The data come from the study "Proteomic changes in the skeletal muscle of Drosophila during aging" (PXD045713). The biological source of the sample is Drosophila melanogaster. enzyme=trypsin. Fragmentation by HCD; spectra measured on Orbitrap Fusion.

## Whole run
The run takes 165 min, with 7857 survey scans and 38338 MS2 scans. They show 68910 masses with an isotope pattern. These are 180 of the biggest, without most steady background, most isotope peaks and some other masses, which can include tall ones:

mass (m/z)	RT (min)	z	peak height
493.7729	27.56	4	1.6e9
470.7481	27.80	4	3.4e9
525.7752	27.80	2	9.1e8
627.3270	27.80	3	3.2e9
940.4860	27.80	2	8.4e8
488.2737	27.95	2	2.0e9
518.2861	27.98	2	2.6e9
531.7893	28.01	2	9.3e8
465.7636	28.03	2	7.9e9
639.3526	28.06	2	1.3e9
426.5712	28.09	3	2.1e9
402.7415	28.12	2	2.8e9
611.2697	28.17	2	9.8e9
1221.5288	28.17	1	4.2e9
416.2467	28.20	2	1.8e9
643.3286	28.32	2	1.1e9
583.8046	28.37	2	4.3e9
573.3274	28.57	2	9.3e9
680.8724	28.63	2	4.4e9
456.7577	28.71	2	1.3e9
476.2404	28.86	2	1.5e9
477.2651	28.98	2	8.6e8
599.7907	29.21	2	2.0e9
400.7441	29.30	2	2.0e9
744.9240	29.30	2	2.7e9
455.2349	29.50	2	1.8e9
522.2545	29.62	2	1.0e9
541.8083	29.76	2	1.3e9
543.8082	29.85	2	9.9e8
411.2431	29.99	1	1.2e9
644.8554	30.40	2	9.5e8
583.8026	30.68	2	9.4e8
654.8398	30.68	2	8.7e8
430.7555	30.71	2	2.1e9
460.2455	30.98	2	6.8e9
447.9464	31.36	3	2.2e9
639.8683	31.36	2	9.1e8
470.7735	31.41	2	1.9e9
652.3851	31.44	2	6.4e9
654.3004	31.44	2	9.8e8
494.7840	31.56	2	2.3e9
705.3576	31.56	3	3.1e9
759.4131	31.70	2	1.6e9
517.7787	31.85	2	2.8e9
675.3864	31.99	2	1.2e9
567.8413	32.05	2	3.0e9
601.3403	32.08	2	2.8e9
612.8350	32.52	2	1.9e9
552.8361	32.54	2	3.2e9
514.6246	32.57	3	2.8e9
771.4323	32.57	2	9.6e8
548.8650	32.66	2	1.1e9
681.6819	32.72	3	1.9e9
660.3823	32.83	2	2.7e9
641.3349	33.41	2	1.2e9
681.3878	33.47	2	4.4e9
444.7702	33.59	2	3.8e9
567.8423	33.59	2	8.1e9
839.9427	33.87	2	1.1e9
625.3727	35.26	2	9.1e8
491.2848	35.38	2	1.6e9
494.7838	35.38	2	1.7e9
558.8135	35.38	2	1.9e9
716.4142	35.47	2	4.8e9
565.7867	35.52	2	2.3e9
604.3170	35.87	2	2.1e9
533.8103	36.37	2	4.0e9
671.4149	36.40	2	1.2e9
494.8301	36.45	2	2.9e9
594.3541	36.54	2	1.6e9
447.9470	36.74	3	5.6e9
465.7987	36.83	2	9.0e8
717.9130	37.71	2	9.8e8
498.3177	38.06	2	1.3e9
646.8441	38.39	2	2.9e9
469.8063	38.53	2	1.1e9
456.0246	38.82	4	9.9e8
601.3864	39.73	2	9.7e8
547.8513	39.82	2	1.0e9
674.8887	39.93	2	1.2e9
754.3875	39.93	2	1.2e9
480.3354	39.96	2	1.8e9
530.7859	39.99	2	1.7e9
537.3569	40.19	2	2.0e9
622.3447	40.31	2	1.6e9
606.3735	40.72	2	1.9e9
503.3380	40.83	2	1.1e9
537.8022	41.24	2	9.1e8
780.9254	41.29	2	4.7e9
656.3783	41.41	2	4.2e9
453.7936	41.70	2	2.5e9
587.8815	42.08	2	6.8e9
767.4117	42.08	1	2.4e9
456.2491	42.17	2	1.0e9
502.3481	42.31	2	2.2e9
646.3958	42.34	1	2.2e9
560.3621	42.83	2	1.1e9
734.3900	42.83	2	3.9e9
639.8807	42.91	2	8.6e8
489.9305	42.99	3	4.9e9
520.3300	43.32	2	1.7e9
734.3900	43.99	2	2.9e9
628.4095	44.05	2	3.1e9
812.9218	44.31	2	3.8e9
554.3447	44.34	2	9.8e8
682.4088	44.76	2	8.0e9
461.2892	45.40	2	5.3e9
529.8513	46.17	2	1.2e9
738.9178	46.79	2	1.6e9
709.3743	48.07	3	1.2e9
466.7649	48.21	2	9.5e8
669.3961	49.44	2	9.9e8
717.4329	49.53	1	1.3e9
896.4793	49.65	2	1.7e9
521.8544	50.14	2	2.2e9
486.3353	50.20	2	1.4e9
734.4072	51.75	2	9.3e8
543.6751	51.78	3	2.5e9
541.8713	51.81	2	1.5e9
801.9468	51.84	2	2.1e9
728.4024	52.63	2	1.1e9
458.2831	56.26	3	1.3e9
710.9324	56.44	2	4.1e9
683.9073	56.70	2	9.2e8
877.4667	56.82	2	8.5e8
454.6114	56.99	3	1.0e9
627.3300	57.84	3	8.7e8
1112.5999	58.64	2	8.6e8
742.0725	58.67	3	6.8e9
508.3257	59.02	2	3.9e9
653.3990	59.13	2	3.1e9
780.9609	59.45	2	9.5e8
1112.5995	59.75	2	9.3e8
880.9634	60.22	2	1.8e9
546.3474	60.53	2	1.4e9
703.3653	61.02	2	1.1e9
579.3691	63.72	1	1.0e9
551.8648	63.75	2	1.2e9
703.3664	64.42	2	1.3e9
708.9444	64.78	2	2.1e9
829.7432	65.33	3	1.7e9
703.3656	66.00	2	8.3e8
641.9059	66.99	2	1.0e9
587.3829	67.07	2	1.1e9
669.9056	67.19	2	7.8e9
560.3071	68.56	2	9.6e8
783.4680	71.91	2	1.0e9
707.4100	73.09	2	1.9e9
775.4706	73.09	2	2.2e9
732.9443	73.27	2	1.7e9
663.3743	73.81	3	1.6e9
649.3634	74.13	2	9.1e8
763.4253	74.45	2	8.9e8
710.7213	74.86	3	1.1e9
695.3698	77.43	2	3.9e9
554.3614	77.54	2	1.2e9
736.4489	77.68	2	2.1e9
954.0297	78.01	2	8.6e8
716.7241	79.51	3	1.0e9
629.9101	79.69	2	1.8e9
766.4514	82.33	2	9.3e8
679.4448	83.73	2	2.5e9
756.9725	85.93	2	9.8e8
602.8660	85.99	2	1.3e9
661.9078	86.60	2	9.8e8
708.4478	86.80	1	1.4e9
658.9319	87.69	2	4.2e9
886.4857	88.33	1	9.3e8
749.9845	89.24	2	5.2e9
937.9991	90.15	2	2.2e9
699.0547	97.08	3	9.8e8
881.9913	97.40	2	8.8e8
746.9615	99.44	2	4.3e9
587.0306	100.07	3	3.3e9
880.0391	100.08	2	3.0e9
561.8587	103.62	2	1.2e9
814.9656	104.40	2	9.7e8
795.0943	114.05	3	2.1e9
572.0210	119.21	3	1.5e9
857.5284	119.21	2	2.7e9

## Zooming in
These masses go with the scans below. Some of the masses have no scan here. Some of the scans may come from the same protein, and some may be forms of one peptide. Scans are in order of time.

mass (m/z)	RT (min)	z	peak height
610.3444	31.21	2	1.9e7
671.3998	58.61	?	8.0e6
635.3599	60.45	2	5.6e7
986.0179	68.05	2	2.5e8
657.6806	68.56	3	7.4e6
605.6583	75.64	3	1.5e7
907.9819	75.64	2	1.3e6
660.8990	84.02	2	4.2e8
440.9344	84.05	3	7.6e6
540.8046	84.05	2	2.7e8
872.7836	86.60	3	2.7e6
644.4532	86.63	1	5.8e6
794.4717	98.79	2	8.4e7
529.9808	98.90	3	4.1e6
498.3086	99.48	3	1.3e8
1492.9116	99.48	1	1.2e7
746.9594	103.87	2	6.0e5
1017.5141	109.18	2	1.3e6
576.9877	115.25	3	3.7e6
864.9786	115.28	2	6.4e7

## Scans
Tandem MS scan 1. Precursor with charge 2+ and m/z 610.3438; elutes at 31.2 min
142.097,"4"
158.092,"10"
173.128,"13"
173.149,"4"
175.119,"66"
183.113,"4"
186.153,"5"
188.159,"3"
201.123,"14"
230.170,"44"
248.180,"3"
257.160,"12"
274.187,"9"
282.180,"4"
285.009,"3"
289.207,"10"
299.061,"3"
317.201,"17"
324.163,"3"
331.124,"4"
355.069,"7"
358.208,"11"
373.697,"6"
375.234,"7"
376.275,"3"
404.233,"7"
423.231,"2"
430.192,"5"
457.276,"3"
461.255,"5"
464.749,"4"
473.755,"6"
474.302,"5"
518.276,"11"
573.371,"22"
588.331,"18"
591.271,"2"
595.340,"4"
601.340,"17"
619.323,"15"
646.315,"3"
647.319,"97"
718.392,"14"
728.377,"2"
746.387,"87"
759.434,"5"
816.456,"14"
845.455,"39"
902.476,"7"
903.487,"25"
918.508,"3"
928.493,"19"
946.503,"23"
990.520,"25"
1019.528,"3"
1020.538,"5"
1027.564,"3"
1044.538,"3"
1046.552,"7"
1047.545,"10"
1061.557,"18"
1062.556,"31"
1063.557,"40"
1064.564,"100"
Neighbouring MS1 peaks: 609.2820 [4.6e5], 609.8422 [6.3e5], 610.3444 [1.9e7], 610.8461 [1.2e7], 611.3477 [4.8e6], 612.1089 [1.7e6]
First choice: (+229.16)-SSGGEVVTVR (very strong)
Source protein: IP09642p (Q29QP6)
Ion assignments:
  647.319 b5
  746.387 b6
  175.119 y1
  230.170 whole tag
  845.455 b7
  903.487 y9
  946.503 b8
  573.371 y5
  928.493 b8-H2O
  317.201 b1
  601.340 p-H2O²⁺
  619.323 a5
  718.392 a6
  816.456 y8
  201.123 VT internal
  173.128 VT-CO internal
  257.160 y2-NH3
  358.208 y3-NH3
  518.276 b4
  158.092 y1-NH3
  289.207 a1
  274.187 y2
  375.234 y3
  404.233 b2
  474.302 y4
  461.255 b3
  759.434 y7
  183.113 VT-H2O internal
  331.124 SGGE internal
  1027.564 b9-H2O
  918.508 a8
  457.276 y4-NH3
  728.377 b6-H2O

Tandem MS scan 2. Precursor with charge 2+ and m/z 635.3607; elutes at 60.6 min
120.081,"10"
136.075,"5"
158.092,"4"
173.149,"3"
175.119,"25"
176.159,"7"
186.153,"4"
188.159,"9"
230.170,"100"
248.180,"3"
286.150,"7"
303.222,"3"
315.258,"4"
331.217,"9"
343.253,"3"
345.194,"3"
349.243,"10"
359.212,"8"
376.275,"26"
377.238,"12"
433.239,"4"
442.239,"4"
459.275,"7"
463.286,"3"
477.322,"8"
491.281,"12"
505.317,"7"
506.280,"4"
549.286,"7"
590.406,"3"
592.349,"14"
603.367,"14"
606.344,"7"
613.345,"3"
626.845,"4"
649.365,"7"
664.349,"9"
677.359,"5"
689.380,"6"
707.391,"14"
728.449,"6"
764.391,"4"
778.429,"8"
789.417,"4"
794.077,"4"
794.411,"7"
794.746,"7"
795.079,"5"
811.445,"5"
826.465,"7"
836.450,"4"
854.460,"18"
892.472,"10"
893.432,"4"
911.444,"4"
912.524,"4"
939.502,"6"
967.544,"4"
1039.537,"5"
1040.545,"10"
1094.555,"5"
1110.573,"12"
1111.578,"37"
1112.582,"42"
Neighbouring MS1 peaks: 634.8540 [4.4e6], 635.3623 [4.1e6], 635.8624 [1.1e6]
First choice: (+229.16)-TQFTFIQR (very strong)
Source protein: Pleckstrin homology domain-containing family F member 1 homolog (rush, O76902)
Ion assignments:
  230.170 whole tag
  175.119 y1
  854.460 b5
  707.391 b4
  120.081 F immonium
  331.217 b1
  794.411 y6-NH3
  459.275 b2
  606.344 b3
  286.150 y2-NH3
  826.465 a5
  689.380 b4-H2O
  939.502 y7
  811.445 y6
  967.544 b6
  626.845 p-NH3²⁺
  158.092 y1-NH3
  836.450 b5-H2O
  303.222 a1

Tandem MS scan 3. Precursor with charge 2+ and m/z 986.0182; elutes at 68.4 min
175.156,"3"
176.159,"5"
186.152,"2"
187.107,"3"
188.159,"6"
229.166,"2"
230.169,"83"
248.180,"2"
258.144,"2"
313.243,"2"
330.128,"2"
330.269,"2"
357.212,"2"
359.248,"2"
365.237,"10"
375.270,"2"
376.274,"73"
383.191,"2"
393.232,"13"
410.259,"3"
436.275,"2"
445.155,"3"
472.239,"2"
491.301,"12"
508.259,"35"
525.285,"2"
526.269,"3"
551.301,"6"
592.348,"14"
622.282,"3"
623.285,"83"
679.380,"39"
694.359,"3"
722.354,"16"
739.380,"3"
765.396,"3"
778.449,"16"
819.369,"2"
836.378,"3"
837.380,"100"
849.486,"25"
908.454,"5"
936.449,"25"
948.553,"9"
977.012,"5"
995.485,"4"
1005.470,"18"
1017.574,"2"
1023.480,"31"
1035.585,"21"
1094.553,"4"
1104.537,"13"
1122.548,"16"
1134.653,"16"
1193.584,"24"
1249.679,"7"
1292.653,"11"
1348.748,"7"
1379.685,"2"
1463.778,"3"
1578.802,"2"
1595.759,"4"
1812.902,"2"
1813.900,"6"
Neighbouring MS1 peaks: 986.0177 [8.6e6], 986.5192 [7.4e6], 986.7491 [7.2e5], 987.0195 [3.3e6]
First choice: (+229.16)-YDDVDVSVAVSTDK(+229.16) (very strong)
Source protein: dihydrolipoyllysine-residue acetyltransferase (Dlat, Q9VM14)
Ion assignments:
  837.380 b5
  230.169 whole tag
  623.285 b3
  376.274 y1
  679.380 y4
  508.259 b2
  1023.480 b7
  849.486 y6
  936.449 b6
  1193.584 b9
  1035.585 y8
  1005.470 b7-H2O
  778.449 y5
  1122.548 b8
  1134.653 y9
  722.354 b4
  592.348 y3
  393.232 b1
  1104.537 b8-H2O
  491.301 y2
  1292.653 b10
  365.237 a1
  948.553 y7
  1249.679 y10
  1348.748 y11
  908.454 a6
  977.012 p-H2O²⁺
  1094.553 a8
  1595.759 b13
  995.485 a7
  694.359 a4
  1463.778 y12
  445.155 DDVD internal
  187.107 VS internal
  1578.802 y13
  258.144 SVA internal
  1379.685 b11
  330.128 DDV internal
  359.248 y1-NH3
  819.369 b5-H2O
  1017.574 y8-H2O
  357.212 VSVA internal

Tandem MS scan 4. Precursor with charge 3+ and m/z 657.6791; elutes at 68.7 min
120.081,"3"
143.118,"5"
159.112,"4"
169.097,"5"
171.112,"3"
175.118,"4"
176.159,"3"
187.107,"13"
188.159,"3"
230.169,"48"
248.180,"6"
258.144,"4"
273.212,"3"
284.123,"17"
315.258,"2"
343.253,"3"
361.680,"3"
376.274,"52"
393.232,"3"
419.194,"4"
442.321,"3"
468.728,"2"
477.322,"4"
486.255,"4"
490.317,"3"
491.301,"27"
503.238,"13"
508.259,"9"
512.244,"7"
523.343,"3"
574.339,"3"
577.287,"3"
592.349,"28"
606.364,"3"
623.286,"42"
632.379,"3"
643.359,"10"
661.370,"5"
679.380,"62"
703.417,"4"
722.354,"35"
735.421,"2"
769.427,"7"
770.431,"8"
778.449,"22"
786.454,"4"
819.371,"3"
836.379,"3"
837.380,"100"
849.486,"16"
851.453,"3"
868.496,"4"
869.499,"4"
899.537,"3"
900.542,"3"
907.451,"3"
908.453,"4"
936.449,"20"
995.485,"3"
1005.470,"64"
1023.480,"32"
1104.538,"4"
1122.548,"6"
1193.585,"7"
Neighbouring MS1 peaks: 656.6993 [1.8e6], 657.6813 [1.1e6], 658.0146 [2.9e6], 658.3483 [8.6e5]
The same neutral mass as scan 3, in a different charge state and at about the same time. Shared peaks include scan 3's b8, b9, y1, y2, y3, y4, y5 and y6.
First choice: (+229.16)-YDDVDVSVAVSTDK(+229.16) (very strong)
Source protein: dihydrolipoyllysine-residue acetyltransferase (Dlat, Q9VM14)
Ion assignments:
  837.380 b5
  1005.470 b7-H2O
  679.380 y4
  376.274 y1
  230.169 whole tag
  623.286 b3
  722.354 b4
  1023.480 b7
  592.349 y3
  491.301 y2
  778.449 y5
  936.449 b6
  849.486 y6
  187.107 VS internal
  508.259 b2
  1193.585 b9
  1122.548 b8
  169.097 VS-H2O internal
  661.370 y4-H2O
  143.118 VA-CO internal
  159.112 VS-CO internal
  1104.538 b8-H2O
  258.144 SVA internal
  908.453 a6
  171.112 VA internal
  995.485 a7
  819.371 b5-H2O
  393.232 b1
  574.339 y3-H2O
Further peaks fit a co-eluting peptide: (+229.16)-ITTSAM(+15.99)LHVYETK(+229.16), 3+, precursor 656.70. Ions: y2 477.322, y3 606.364, b4 632.379, b5 703.417, y4 769.427, y5 868.496

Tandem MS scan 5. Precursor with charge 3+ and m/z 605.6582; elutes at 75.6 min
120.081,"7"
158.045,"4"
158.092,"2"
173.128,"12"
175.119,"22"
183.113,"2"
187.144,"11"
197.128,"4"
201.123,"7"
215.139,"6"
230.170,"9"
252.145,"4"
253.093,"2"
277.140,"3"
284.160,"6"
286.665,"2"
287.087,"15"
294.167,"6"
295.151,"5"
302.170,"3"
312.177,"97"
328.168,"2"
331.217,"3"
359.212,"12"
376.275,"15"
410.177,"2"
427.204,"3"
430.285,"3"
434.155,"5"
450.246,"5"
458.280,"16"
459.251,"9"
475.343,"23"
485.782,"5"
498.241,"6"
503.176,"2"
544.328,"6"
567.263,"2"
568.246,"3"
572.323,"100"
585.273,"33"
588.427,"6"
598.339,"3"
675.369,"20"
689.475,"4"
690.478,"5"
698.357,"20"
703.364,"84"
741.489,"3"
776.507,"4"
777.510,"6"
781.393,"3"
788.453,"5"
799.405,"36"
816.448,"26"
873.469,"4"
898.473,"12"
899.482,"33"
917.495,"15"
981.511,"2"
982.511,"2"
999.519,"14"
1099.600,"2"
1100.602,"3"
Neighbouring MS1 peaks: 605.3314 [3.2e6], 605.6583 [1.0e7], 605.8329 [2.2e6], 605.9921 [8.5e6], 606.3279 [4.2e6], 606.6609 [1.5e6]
First choice: (+229.16)-EVNMLTVTLSADHR (very strong)
Source protein: dihydrolipoyllysine-residue acetyltransferase (Dlat, Q9VM14)
Ion assignments:
  572.323 b3
  312.177 y2
  703.364 b4
  799.405 y7
  585.273 y5
  899.482 b6-H2O
  816.448 b5
  175.119 y1
  698.357 y6
  675.369 a4
  458.280 b2
  917.495 b6
  999.519 y9
  359.212 b1
  898.473 y8
  173.128 TV-CO internal
  187.144 LT-CO internal
  230.170 whole tag
  201.123 TV internal
  498.241 y4
  284.160 TVT-H2O internal
  215.139 LT internal
  294.167 y2-H2O
  544.328 a3
  295.151 y2-NH3
  788.453 a5
  197.128 LT-H2O internal
  302.170 TVT internal
  331.217 a1
  427.204 y3
  781.393 y7-H2O
  1100.602 b8-H2O M+1
  568.246 y5-NH3
  430.285 a2
  183.113 TV-H2O internal
  158.092 y1-NH3
  1099.600 b8-H2O
  982.511 y9-H2O M+1
  981.511 y9-H2O
  567.263 y5-H2O
  410.177 y3-NH3
  253.093 DH internal

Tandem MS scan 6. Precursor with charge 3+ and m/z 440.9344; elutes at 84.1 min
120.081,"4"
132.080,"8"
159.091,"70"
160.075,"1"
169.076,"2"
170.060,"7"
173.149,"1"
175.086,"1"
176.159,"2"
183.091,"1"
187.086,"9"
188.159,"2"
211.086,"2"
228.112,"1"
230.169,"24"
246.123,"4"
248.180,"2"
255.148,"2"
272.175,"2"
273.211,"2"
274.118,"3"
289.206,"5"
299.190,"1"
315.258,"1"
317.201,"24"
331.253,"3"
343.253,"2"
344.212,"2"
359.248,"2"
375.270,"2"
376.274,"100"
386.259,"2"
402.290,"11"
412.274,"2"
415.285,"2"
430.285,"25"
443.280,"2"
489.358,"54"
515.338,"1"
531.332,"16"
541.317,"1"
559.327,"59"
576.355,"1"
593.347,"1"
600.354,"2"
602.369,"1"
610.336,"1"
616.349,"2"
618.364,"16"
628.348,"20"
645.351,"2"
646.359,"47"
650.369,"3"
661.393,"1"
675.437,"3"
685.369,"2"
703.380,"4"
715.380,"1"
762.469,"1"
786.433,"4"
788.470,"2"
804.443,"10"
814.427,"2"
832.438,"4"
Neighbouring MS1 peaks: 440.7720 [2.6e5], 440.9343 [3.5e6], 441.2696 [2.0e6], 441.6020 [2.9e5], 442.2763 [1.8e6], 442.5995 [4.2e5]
First choice: (+229.16)-SLESWIK(+229.16) (very strong)
Source protein: Annexin B9 (AnxB9, P22464)
Ion assignments:
  376.274 y1
  159.091 W immonium
  559.327 b3
  489.358 y2
  646.359 b4
  430.285 b2
  230.169 whole tag
  317.201 b1
  628.348 b4-H2O
  618.364 a4
  531.332 a3
  402.290 a2
  804.443 a5
  289.206 a1
  246.123 SW-CO internal
  832.438 b5
  675.437 y3
  274.118 SW internal
  814.427 b5-H2O
  359.248 y1-NH3
  412.274 b2-H2O
  762.469 y4
  541.317 b3-H2O

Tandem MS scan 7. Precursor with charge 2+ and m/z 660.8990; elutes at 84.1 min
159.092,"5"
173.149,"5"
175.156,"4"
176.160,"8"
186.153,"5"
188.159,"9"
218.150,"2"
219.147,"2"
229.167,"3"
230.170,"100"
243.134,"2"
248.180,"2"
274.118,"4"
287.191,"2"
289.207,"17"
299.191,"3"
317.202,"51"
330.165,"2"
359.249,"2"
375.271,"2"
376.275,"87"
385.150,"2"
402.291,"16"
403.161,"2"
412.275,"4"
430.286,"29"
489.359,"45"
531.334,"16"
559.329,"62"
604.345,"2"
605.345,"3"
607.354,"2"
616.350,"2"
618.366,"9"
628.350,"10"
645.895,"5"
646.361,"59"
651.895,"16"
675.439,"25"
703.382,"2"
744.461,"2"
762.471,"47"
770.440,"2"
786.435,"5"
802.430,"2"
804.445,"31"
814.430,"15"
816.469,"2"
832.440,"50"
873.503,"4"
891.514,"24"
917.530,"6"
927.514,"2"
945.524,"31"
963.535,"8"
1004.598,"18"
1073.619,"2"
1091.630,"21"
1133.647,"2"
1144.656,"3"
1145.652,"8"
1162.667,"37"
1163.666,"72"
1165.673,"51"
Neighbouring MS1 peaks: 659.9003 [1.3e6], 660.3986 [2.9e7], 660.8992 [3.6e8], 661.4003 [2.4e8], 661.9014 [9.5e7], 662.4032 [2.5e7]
Same neutral mass as scan 6, in a different charge state and at about the same time. Shared peaks include scan 6's b2, b3, b4, b5, y1, y2, y3 and y4.
First choice: (+229.16)-SLESWIK(+229.16) (very strong)
Source protein: Annexin B9 (AnxB9, P22464)
Ion assignments:
  230.170 whole tag
  376.275 y1
  559.329 b3
  646.361 b4
  317.202 b1
  832.440 b5
  762.471 y4
  489.359 y2
  945.524 b6
  804.445 a5
  430.286 b2
  675.439 y3
  891.514 y5
  1004.598 y6
  289.207 a1
  651.895 p-H2O²⁺
  531.334 a3
  402.291 a2
  814.430 b5-H2O
  628.350 b4-H2O
  618.366 a4
  917.530 a6
  159.092 W immonium
  873.503 y5-H2O
  412.275 b2-H2O
  274.118 SW internal
  385.150 ESW-H2O internal
  927.514 b6-H2O
  744.461 y4-H2O
  330.165 LES internal
  243.134 LE internal
  403.161 ESW internal
  359.249 y1-NH3

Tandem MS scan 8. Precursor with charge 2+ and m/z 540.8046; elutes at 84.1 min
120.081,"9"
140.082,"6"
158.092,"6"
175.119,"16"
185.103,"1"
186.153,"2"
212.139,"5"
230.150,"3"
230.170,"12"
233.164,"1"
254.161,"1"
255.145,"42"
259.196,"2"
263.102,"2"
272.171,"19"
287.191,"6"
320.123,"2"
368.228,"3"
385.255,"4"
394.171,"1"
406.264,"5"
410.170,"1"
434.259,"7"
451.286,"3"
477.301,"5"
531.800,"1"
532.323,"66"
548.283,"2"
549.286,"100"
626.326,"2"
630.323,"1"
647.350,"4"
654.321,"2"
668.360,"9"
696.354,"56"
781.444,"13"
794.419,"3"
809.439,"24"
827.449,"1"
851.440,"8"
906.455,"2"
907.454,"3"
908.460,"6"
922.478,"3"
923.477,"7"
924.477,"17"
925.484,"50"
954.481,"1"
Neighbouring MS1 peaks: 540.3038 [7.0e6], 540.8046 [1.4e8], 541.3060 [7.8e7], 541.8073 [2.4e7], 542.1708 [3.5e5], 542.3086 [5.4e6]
First choice: (+229.16)-GFDFLPR (very strong)
Source protein: Phenoloxidase 2 (PPO2, Q9V521)
Ion assignments:
  549.286 b3
  532.323 y4
  696.354 b4
  255.145 y2-NH3
  809.439 b5
  272.171 y2
  175.119 y1
  781.444 a5
  230.170 whole tag
  120.081 F immonium
  668.360 a4
  434.259 b2
  158.092 y1-NH3
  287.191 b1
  406.264 a2
  647.350 y5
  385.255 y3
  794.419 y6
  368.228 y3-NH3
  259.196 a1
  263.102 FD internal
  254.161 y2-H2O
  630.323 y5-NH3
  531.800 p-H2O²⁺
  410.170 FDF internal

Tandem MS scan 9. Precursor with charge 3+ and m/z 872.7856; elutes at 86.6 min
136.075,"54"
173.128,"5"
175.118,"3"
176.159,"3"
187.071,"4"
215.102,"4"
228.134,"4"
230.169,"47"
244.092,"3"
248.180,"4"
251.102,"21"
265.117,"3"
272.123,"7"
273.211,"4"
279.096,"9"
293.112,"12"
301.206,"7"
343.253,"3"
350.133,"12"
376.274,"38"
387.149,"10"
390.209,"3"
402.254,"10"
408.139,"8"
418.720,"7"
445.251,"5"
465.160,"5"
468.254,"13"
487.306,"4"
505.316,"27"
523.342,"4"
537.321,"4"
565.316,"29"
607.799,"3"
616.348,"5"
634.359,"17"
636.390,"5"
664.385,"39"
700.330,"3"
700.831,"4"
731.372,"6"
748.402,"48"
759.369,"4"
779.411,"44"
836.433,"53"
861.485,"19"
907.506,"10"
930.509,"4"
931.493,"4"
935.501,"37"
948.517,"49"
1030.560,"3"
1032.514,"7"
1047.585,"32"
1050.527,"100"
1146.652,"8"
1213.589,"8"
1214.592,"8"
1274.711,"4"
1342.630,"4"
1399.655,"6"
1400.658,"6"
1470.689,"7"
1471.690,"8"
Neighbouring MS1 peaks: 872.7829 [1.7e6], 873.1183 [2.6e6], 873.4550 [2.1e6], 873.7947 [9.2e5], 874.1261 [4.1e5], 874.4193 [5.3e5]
First choice: (+229.16)-ATYVDGVDYEGAVVSINEEK(+229.16) (very strong)
Source protein: Survival motor neuron protein (Smn, Q9VV74)
Ion assignments:
  1050.527 b8
  136.075 Y immonium
  836.433 b6
  948.517 y6
  748.402 y4
  230.169 whole tag
  779.411 b5
  664.385 b4
  376.274 y1
  935.501 b7
  1047.585 y7
  565.316 b3
  505.316 y2
  251.102 DY-CO internal
  861.485 y5
  634.359 y3
  350.133 YEG internal
  293.112 YE internal
  907.506 a7
  387.149 DGVD internal
  402.254 b2
  279.096 DY internal
  1214.592 b9 M+1
  1146.652 y8
  1471.690 b12 M+1
  1213.589 b9
  408.139 DYE internal
  272.123 VDG internal
  301.206 b1
  1032.514 b8-H2O
  1470.689 b12
  731.372 y4-NH3
  1400.658 b11 M+1
  1399.655 b11
  465.160 DYEG internal
  616.348 y3-H2O
  636.390 a4
  1342.630 b10
  1274.711 y10
  273.211 a1
  215.102 VD internal
  930.509 y6-H2O
  487.306 y2-H2O
  537.321 a3
  187.071 EG internal
  931.493 y6-NH3
  228.134 IN internal
  244.092 NE internal
  265.117 TY internal
  1030.560 y7-NH3

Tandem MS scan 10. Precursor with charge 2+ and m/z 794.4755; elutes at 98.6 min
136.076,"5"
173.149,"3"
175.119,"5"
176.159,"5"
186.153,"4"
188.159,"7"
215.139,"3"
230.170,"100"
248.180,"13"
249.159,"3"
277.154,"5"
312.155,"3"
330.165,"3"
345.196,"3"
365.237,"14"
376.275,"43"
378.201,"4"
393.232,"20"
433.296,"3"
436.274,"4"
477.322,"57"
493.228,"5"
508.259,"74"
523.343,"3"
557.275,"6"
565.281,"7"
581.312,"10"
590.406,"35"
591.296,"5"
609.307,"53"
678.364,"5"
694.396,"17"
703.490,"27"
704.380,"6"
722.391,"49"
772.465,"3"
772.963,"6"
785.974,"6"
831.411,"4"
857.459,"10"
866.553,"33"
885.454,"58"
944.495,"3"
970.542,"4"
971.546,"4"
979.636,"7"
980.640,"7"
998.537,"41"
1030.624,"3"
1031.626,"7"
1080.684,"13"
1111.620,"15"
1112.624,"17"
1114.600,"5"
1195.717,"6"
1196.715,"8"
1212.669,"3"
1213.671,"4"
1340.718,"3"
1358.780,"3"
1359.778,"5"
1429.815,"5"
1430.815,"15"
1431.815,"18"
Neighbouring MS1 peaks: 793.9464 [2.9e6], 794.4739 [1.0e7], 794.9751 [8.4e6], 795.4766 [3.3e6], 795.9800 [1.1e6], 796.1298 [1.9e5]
First choice: (+229.16)-YDTIYLITK(+229.16) (very strong)
Source protein: Clathrin heavy chain (Chc, P29742)
Ion assignments:
  230.170 whole tag
  508.259 b2
  885.454 b5
  477.322 y2
  609.307 b3
  722.391 b4
  376.275 y1
  998.537 b6
  590.406 y3
  866.553 y5
  703.490 y4
  393.232 b1
  694.396 a4
  1112.624 b7 M+1
  1111.620 b7
  365.237 a1
  1080.684 y7
  581.312 a3
  857.459 a5
  1196.715 y8 M+1
  980.640 y6 M+1
  979.636 y6
  1195.717 y8
  704.380 b4-H2O
  591.296 b3-H2O
  136.076 Y immonium
  277.154 IY internal
  493.228 DTIY internal
  971.546 a6 M+1
  378.201 TIY internal
  970.542 a6
  1213.671 b8 M+1
  330.165 DTI internal
  1212.669 b8
  215.139 TI internal
  312.155 DTI-H2O internal
  249.159 IY-CO internal

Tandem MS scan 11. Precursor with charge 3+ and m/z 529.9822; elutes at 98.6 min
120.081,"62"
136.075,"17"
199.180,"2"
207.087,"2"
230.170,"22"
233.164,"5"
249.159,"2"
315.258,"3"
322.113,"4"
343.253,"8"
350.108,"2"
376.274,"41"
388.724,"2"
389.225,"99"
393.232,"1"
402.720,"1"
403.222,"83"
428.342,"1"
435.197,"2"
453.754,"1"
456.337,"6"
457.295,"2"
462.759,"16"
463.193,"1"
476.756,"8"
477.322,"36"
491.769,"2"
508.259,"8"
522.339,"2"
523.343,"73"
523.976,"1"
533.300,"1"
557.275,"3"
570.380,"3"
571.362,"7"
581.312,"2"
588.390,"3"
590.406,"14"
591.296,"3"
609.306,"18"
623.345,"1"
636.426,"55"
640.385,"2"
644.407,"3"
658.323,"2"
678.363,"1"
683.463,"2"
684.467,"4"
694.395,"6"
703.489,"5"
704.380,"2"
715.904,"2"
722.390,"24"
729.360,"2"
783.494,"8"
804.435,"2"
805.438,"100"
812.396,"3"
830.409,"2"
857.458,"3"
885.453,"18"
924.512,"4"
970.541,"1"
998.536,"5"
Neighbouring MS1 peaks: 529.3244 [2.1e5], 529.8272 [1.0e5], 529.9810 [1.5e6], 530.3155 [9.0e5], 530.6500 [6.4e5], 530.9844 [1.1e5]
Same neutral mass as scan 10, at another charge and at about the same time. Shared peaks include that scan's b3, b4, b5, b6, y1, y2, y3 and y4.
First choice: (+229.16)-YDTIYLITK(+229.16) (very strong)
Source protein: Clathrin heavy chain (Chc, P29742)
Ion assignments:
  376.274 y1
  477.322 y2
  722.390 b4
  230.170 whole tag
  885.453 b5
  609.306 b3
  136.075 Y immonium
  590.406 y3
  508.259 b2
  694.395 a4
  998.536 b6
  703.489 y4
  857.458 a5
  591.296 b3-H2O
  704.380 b4-H2O
  581.312 a3
  393.232 b1
  523.976 p-H2O³⁺
  970.541 a6

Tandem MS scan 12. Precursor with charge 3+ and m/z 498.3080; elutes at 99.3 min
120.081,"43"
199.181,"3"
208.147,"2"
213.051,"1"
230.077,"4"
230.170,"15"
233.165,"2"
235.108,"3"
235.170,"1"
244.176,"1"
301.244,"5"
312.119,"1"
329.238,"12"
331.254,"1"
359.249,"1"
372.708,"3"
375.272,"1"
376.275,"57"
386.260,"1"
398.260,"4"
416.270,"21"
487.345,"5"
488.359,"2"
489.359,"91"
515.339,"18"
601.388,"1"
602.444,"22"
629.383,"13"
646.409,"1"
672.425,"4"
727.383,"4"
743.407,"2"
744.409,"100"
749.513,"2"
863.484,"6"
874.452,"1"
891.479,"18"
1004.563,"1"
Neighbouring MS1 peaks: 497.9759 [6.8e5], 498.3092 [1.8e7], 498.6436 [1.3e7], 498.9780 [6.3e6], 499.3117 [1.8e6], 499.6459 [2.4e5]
First choice: (+229.16)-VSVNDFIIK(+229.16) (very strong)
Source protein: dihydrolipoyllysine-residue acetyltransferase (Dlat, Q9VM14)
Ion assignments:
  744.409 b5
  489.359 y2
  376.275 y1
  120.081 F immonium
  602.444 y3
  416.270 b2
  891.479 b6
  515.339 b3
  230.170 whole tag
  629.383 b4
  329.238 b1
  863.484 a6
  301.244 a1
  487.345 a3
  727.383 b5-NH3
  230.077 ND internal
  398.260 b2-H2O
  749.513 y4
  1004.563 b7
  601.388 a4
  359.249 y1-NH3
  874.452 b6-NH3

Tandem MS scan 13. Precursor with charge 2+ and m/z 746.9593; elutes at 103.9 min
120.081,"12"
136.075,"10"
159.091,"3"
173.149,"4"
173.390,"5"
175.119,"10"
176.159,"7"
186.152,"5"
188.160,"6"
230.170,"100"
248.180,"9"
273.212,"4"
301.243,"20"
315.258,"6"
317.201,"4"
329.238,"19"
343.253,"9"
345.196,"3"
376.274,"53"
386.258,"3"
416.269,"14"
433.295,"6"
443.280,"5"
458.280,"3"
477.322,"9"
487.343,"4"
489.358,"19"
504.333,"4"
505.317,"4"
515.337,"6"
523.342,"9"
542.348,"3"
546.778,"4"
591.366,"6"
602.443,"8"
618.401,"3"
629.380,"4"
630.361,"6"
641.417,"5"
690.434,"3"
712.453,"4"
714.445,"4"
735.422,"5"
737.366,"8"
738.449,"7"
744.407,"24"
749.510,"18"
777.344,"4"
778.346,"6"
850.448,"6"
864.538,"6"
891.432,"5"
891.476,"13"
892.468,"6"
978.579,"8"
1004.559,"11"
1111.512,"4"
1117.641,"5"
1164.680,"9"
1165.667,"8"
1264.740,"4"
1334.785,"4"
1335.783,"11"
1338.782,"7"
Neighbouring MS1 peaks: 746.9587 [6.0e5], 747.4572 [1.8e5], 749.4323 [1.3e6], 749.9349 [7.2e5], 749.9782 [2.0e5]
The same neutral mass as scan 12, in a different charge state, but 5 min later. The peaks in common include that scan's b4, b5, b6, b7, y1, y2, y3 and y4.
First choice: (+229.16)-VSVNDFIIK(+229.16) (very strong)
Source protein: dihydrolipoyllysine-residue acetyltransferase (Dlat, Q9VM14)
Ion assignments:
  230.170 whole tag
  376.274 y1
  744.407 b5
  301.243 a1
  489.358 y2
  329.238 b1
  749.510 y4
  416.269 b2
  891.476 b6
  120.081 F immonium
  1004.559 b7
  1164.680 y8
  602.443 y3
  978.579 y6
  738.449 p-NH3²⁺
  864.538 y5
  515.337 b3
  1117.641 b8
  487.343 a3
  629.380 b4

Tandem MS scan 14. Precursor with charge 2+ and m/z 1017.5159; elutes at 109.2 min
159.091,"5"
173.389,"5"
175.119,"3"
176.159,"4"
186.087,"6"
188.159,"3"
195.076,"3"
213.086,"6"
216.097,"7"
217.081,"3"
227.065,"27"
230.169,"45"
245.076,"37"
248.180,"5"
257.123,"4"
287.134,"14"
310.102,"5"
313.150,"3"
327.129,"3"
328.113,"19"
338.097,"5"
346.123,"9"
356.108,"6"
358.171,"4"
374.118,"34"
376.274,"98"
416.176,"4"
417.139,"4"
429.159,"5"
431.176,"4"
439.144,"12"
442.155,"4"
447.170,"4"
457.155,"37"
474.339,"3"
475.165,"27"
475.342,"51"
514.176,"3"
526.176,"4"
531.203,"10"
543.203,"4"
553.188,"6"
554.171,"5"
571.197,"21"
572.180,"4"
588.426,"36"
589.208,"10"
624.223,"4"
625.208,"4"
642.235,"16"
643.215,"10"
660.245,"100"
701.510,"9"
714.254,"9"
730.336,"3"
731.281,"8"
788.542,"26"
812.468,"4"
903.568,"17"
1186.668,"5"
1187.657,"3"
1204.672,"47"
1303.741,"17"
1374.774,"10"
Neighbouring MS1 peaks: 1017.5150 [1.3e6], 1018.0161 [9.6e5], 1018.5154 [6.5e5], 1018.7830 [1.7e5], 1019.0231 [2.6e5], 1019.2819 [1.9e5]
First choice: (+42.01)-SDETNAAVWDDSLLVK(+229.16) (very strong)
Source protein: Survival motor neuron protein (Smn, Q9VV74)
Ion assignments:
  660.245 b6
  376.274 y1
  475.342 y2
  1204.672 y8
  230.169 whole tag
  457.155 b4-H2O
  245.076 b2
  588.426 y3
  374.118 b3
  475.165 b4
  227.065 b2-H2O
  788.542 y5
  571.197 b5-H2O
  903.568 y6
  1303.741 y9
  642.235 b6-H2O
  287.134 TNA internal
  1374.774 y10
  643.215 b6-NH3
  589.208 b5
  346.123 a3
  701.510 y4
  714.254 b7-NH3
  731.281 b7
  216.097 TN internal
  356.108 b3-H2O
  186.087 NA internal
  1186.668 y8-H2O
  159.091 W immonium
  572.180 b5-NH3
  417.139 WDD internal
  358.171 TNAA internal
  447.170 a4
  257.123 NAA internal
  416.176 ETNA internal
  431.176 DDSL internal
  217.081 a2
  1187.657 y8-NH3

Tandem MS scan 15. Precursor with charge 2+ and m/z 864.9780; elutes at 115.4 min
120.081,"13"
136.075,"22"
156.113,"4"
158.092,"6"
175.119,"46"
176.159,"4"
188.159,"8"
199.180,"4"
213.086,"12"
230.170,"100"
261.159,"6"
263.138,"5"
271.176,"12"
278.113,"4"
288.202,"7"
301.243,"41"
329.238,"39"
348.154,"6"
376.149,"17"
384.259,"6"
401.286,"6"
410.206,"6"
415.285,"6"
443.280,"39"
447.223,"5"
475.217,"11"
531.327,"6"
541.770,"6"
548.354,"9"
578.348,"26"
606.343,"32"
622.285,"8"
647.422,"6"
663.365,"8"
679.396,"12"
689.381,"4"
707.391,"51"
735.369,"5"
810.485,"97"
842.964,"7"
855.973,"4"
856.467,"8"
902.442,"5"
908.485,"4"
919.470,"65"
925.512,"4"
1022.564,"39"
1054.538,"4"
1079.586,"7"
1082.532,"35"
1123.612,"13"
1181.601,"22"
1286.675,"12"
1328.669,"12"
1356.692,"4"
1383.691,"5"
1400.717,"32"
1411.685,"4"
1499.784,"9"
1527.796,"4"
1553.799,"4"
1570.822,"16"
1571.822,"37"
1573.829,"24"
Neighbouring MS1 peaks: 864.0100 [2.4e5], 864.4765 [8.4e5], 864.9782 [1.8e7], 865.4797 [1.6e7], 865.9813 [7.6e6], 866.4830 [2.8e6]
First choice: (+229.16)-VNYTPDYVFLLR (very strong)
Source protein: Clathrin heavy chain (Chc, P29742)
Ion assignments:
  230.170 whole tag
  810.485 y6
  919.470 b6
  707.391 b4
  175.119 y1
  301.243 a1
  329.238 b1
  1022.564 y8
  443.280 b2
  1082.532 b7
  1400.717 y11
  606.343 b3
  578.348 a3
  1181.601 b8
  136.075 Y immonium
  376.149 PDY internal
  120.081 F immonium
  1123.612 y9
  679.396 a4
  213.086 PD internal
  271.176 y2-NH3
  1286.675 y10
  1328.669 b9
  475.217 PDYV internal
  548.354 y4
  622.285 PDYVF internal
  856.467 p-NH3²⁺
  288.202 y2
  415.285 a2
  531.327 y4-NH3
  384.259 y3-NH3
  410.206 YVF internal
  158.092 y1-NH3
  401.286 y3
  261.159 FL internal
  647.422 y5
  1383.691 y11-NH3
  735.369 PDYVFL internal
  263.138 YV internal
  902.442 b6-NH3
  1054.538 a7
  689.381 b4-H2O
  278.113 NY internal
  925.512 y7
  855.973 p-H2O²⁺
  908.485 y7-NH3

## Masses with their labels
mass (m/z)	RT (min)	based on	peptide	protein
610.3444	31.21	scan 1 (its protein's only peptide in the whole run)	(+229.16)-SSGGEVVTVR	IP09642p (Q29QP6) (rests on one peptide)
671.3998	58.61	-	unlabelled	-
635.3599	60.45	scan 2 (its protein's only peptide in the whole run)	(+229.16)-TQFTFIQR	rush (rests on one peptide)
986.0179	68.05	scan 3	(+229.16)-YDDVDVSVAVSTDK(+229.16)	Dlat
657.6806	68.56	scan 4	(+229.16)-YDDVDVSVAVSTDK(+229.16)	Dlat
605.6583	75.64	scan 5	(+229.16)-EVNMLTVTLSADHR	Dlat
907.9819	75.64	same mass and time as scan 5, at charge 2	(+229.16)-EVNMLTVTLSADHR	Dlat
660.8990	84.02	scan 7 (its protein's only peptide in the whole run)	(+229.16)-SLESWIK(+229.16)	AnxB9 (rests on one peptide)
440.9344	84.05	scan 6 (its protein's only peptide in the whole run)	(+229.16)-SLESWIK(+229.16)	AnxB9 (rests on one peptide)
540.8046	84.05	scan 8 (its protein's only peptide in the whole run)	(+229.16)-GFDFLPR	PPO2 (rests on one peptide)
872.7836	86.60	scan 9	(+229.16)-ATYVDGVDYEGAVVSINEEK(+229.16)	Smn
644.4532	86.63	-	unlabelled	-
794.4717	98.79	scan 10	(+229.16)-YDTIYLITK(+229.16)	Chc
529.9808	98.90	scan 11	(+229.16)-YDTIYLITK(+229.16)	Chc
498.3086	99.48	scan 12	(+229.16)-VSVNDFIIK(+229.16)	Dlat
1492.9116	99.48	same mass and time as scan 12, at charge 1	(+229.16)-VSVNDFIIK(+229.16)	Dlat
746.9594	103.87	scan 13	(+229.16)-VSVNDFIIK(+229.16)	Dlat
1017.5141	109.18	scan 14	(+42.01)-SDETNAAVWDDSLLVK(+229.16)	Smn
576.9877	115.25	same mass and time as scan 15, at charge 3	(+229.16)-VNYTPDYVFLLR	Chc
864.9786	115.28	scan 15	(+229.16)-VNYTPDYVFLLR	Chc

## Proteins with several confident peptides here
- Scans 3, 4, 5, 12 and 13: 3 peptides of dihydrolipoyllysine-residue acetyltransferase (Dlat, Q9VM14). These scans cover residues 338-346, 370-383 and 473-486 of its 512 residues.
- Scans 9 and 14: 2 peptides of Survival motor neuron protein (Smn, Q9VV74). These scans cover residues 2-17 and 78-97 of its 226 residues.
- Scans 10, 11 and 15: 2 peptides of Clathrin heavy chain (Chc, P29742). These scans cover residues 270-278 and 509-520 of its 1678 residues.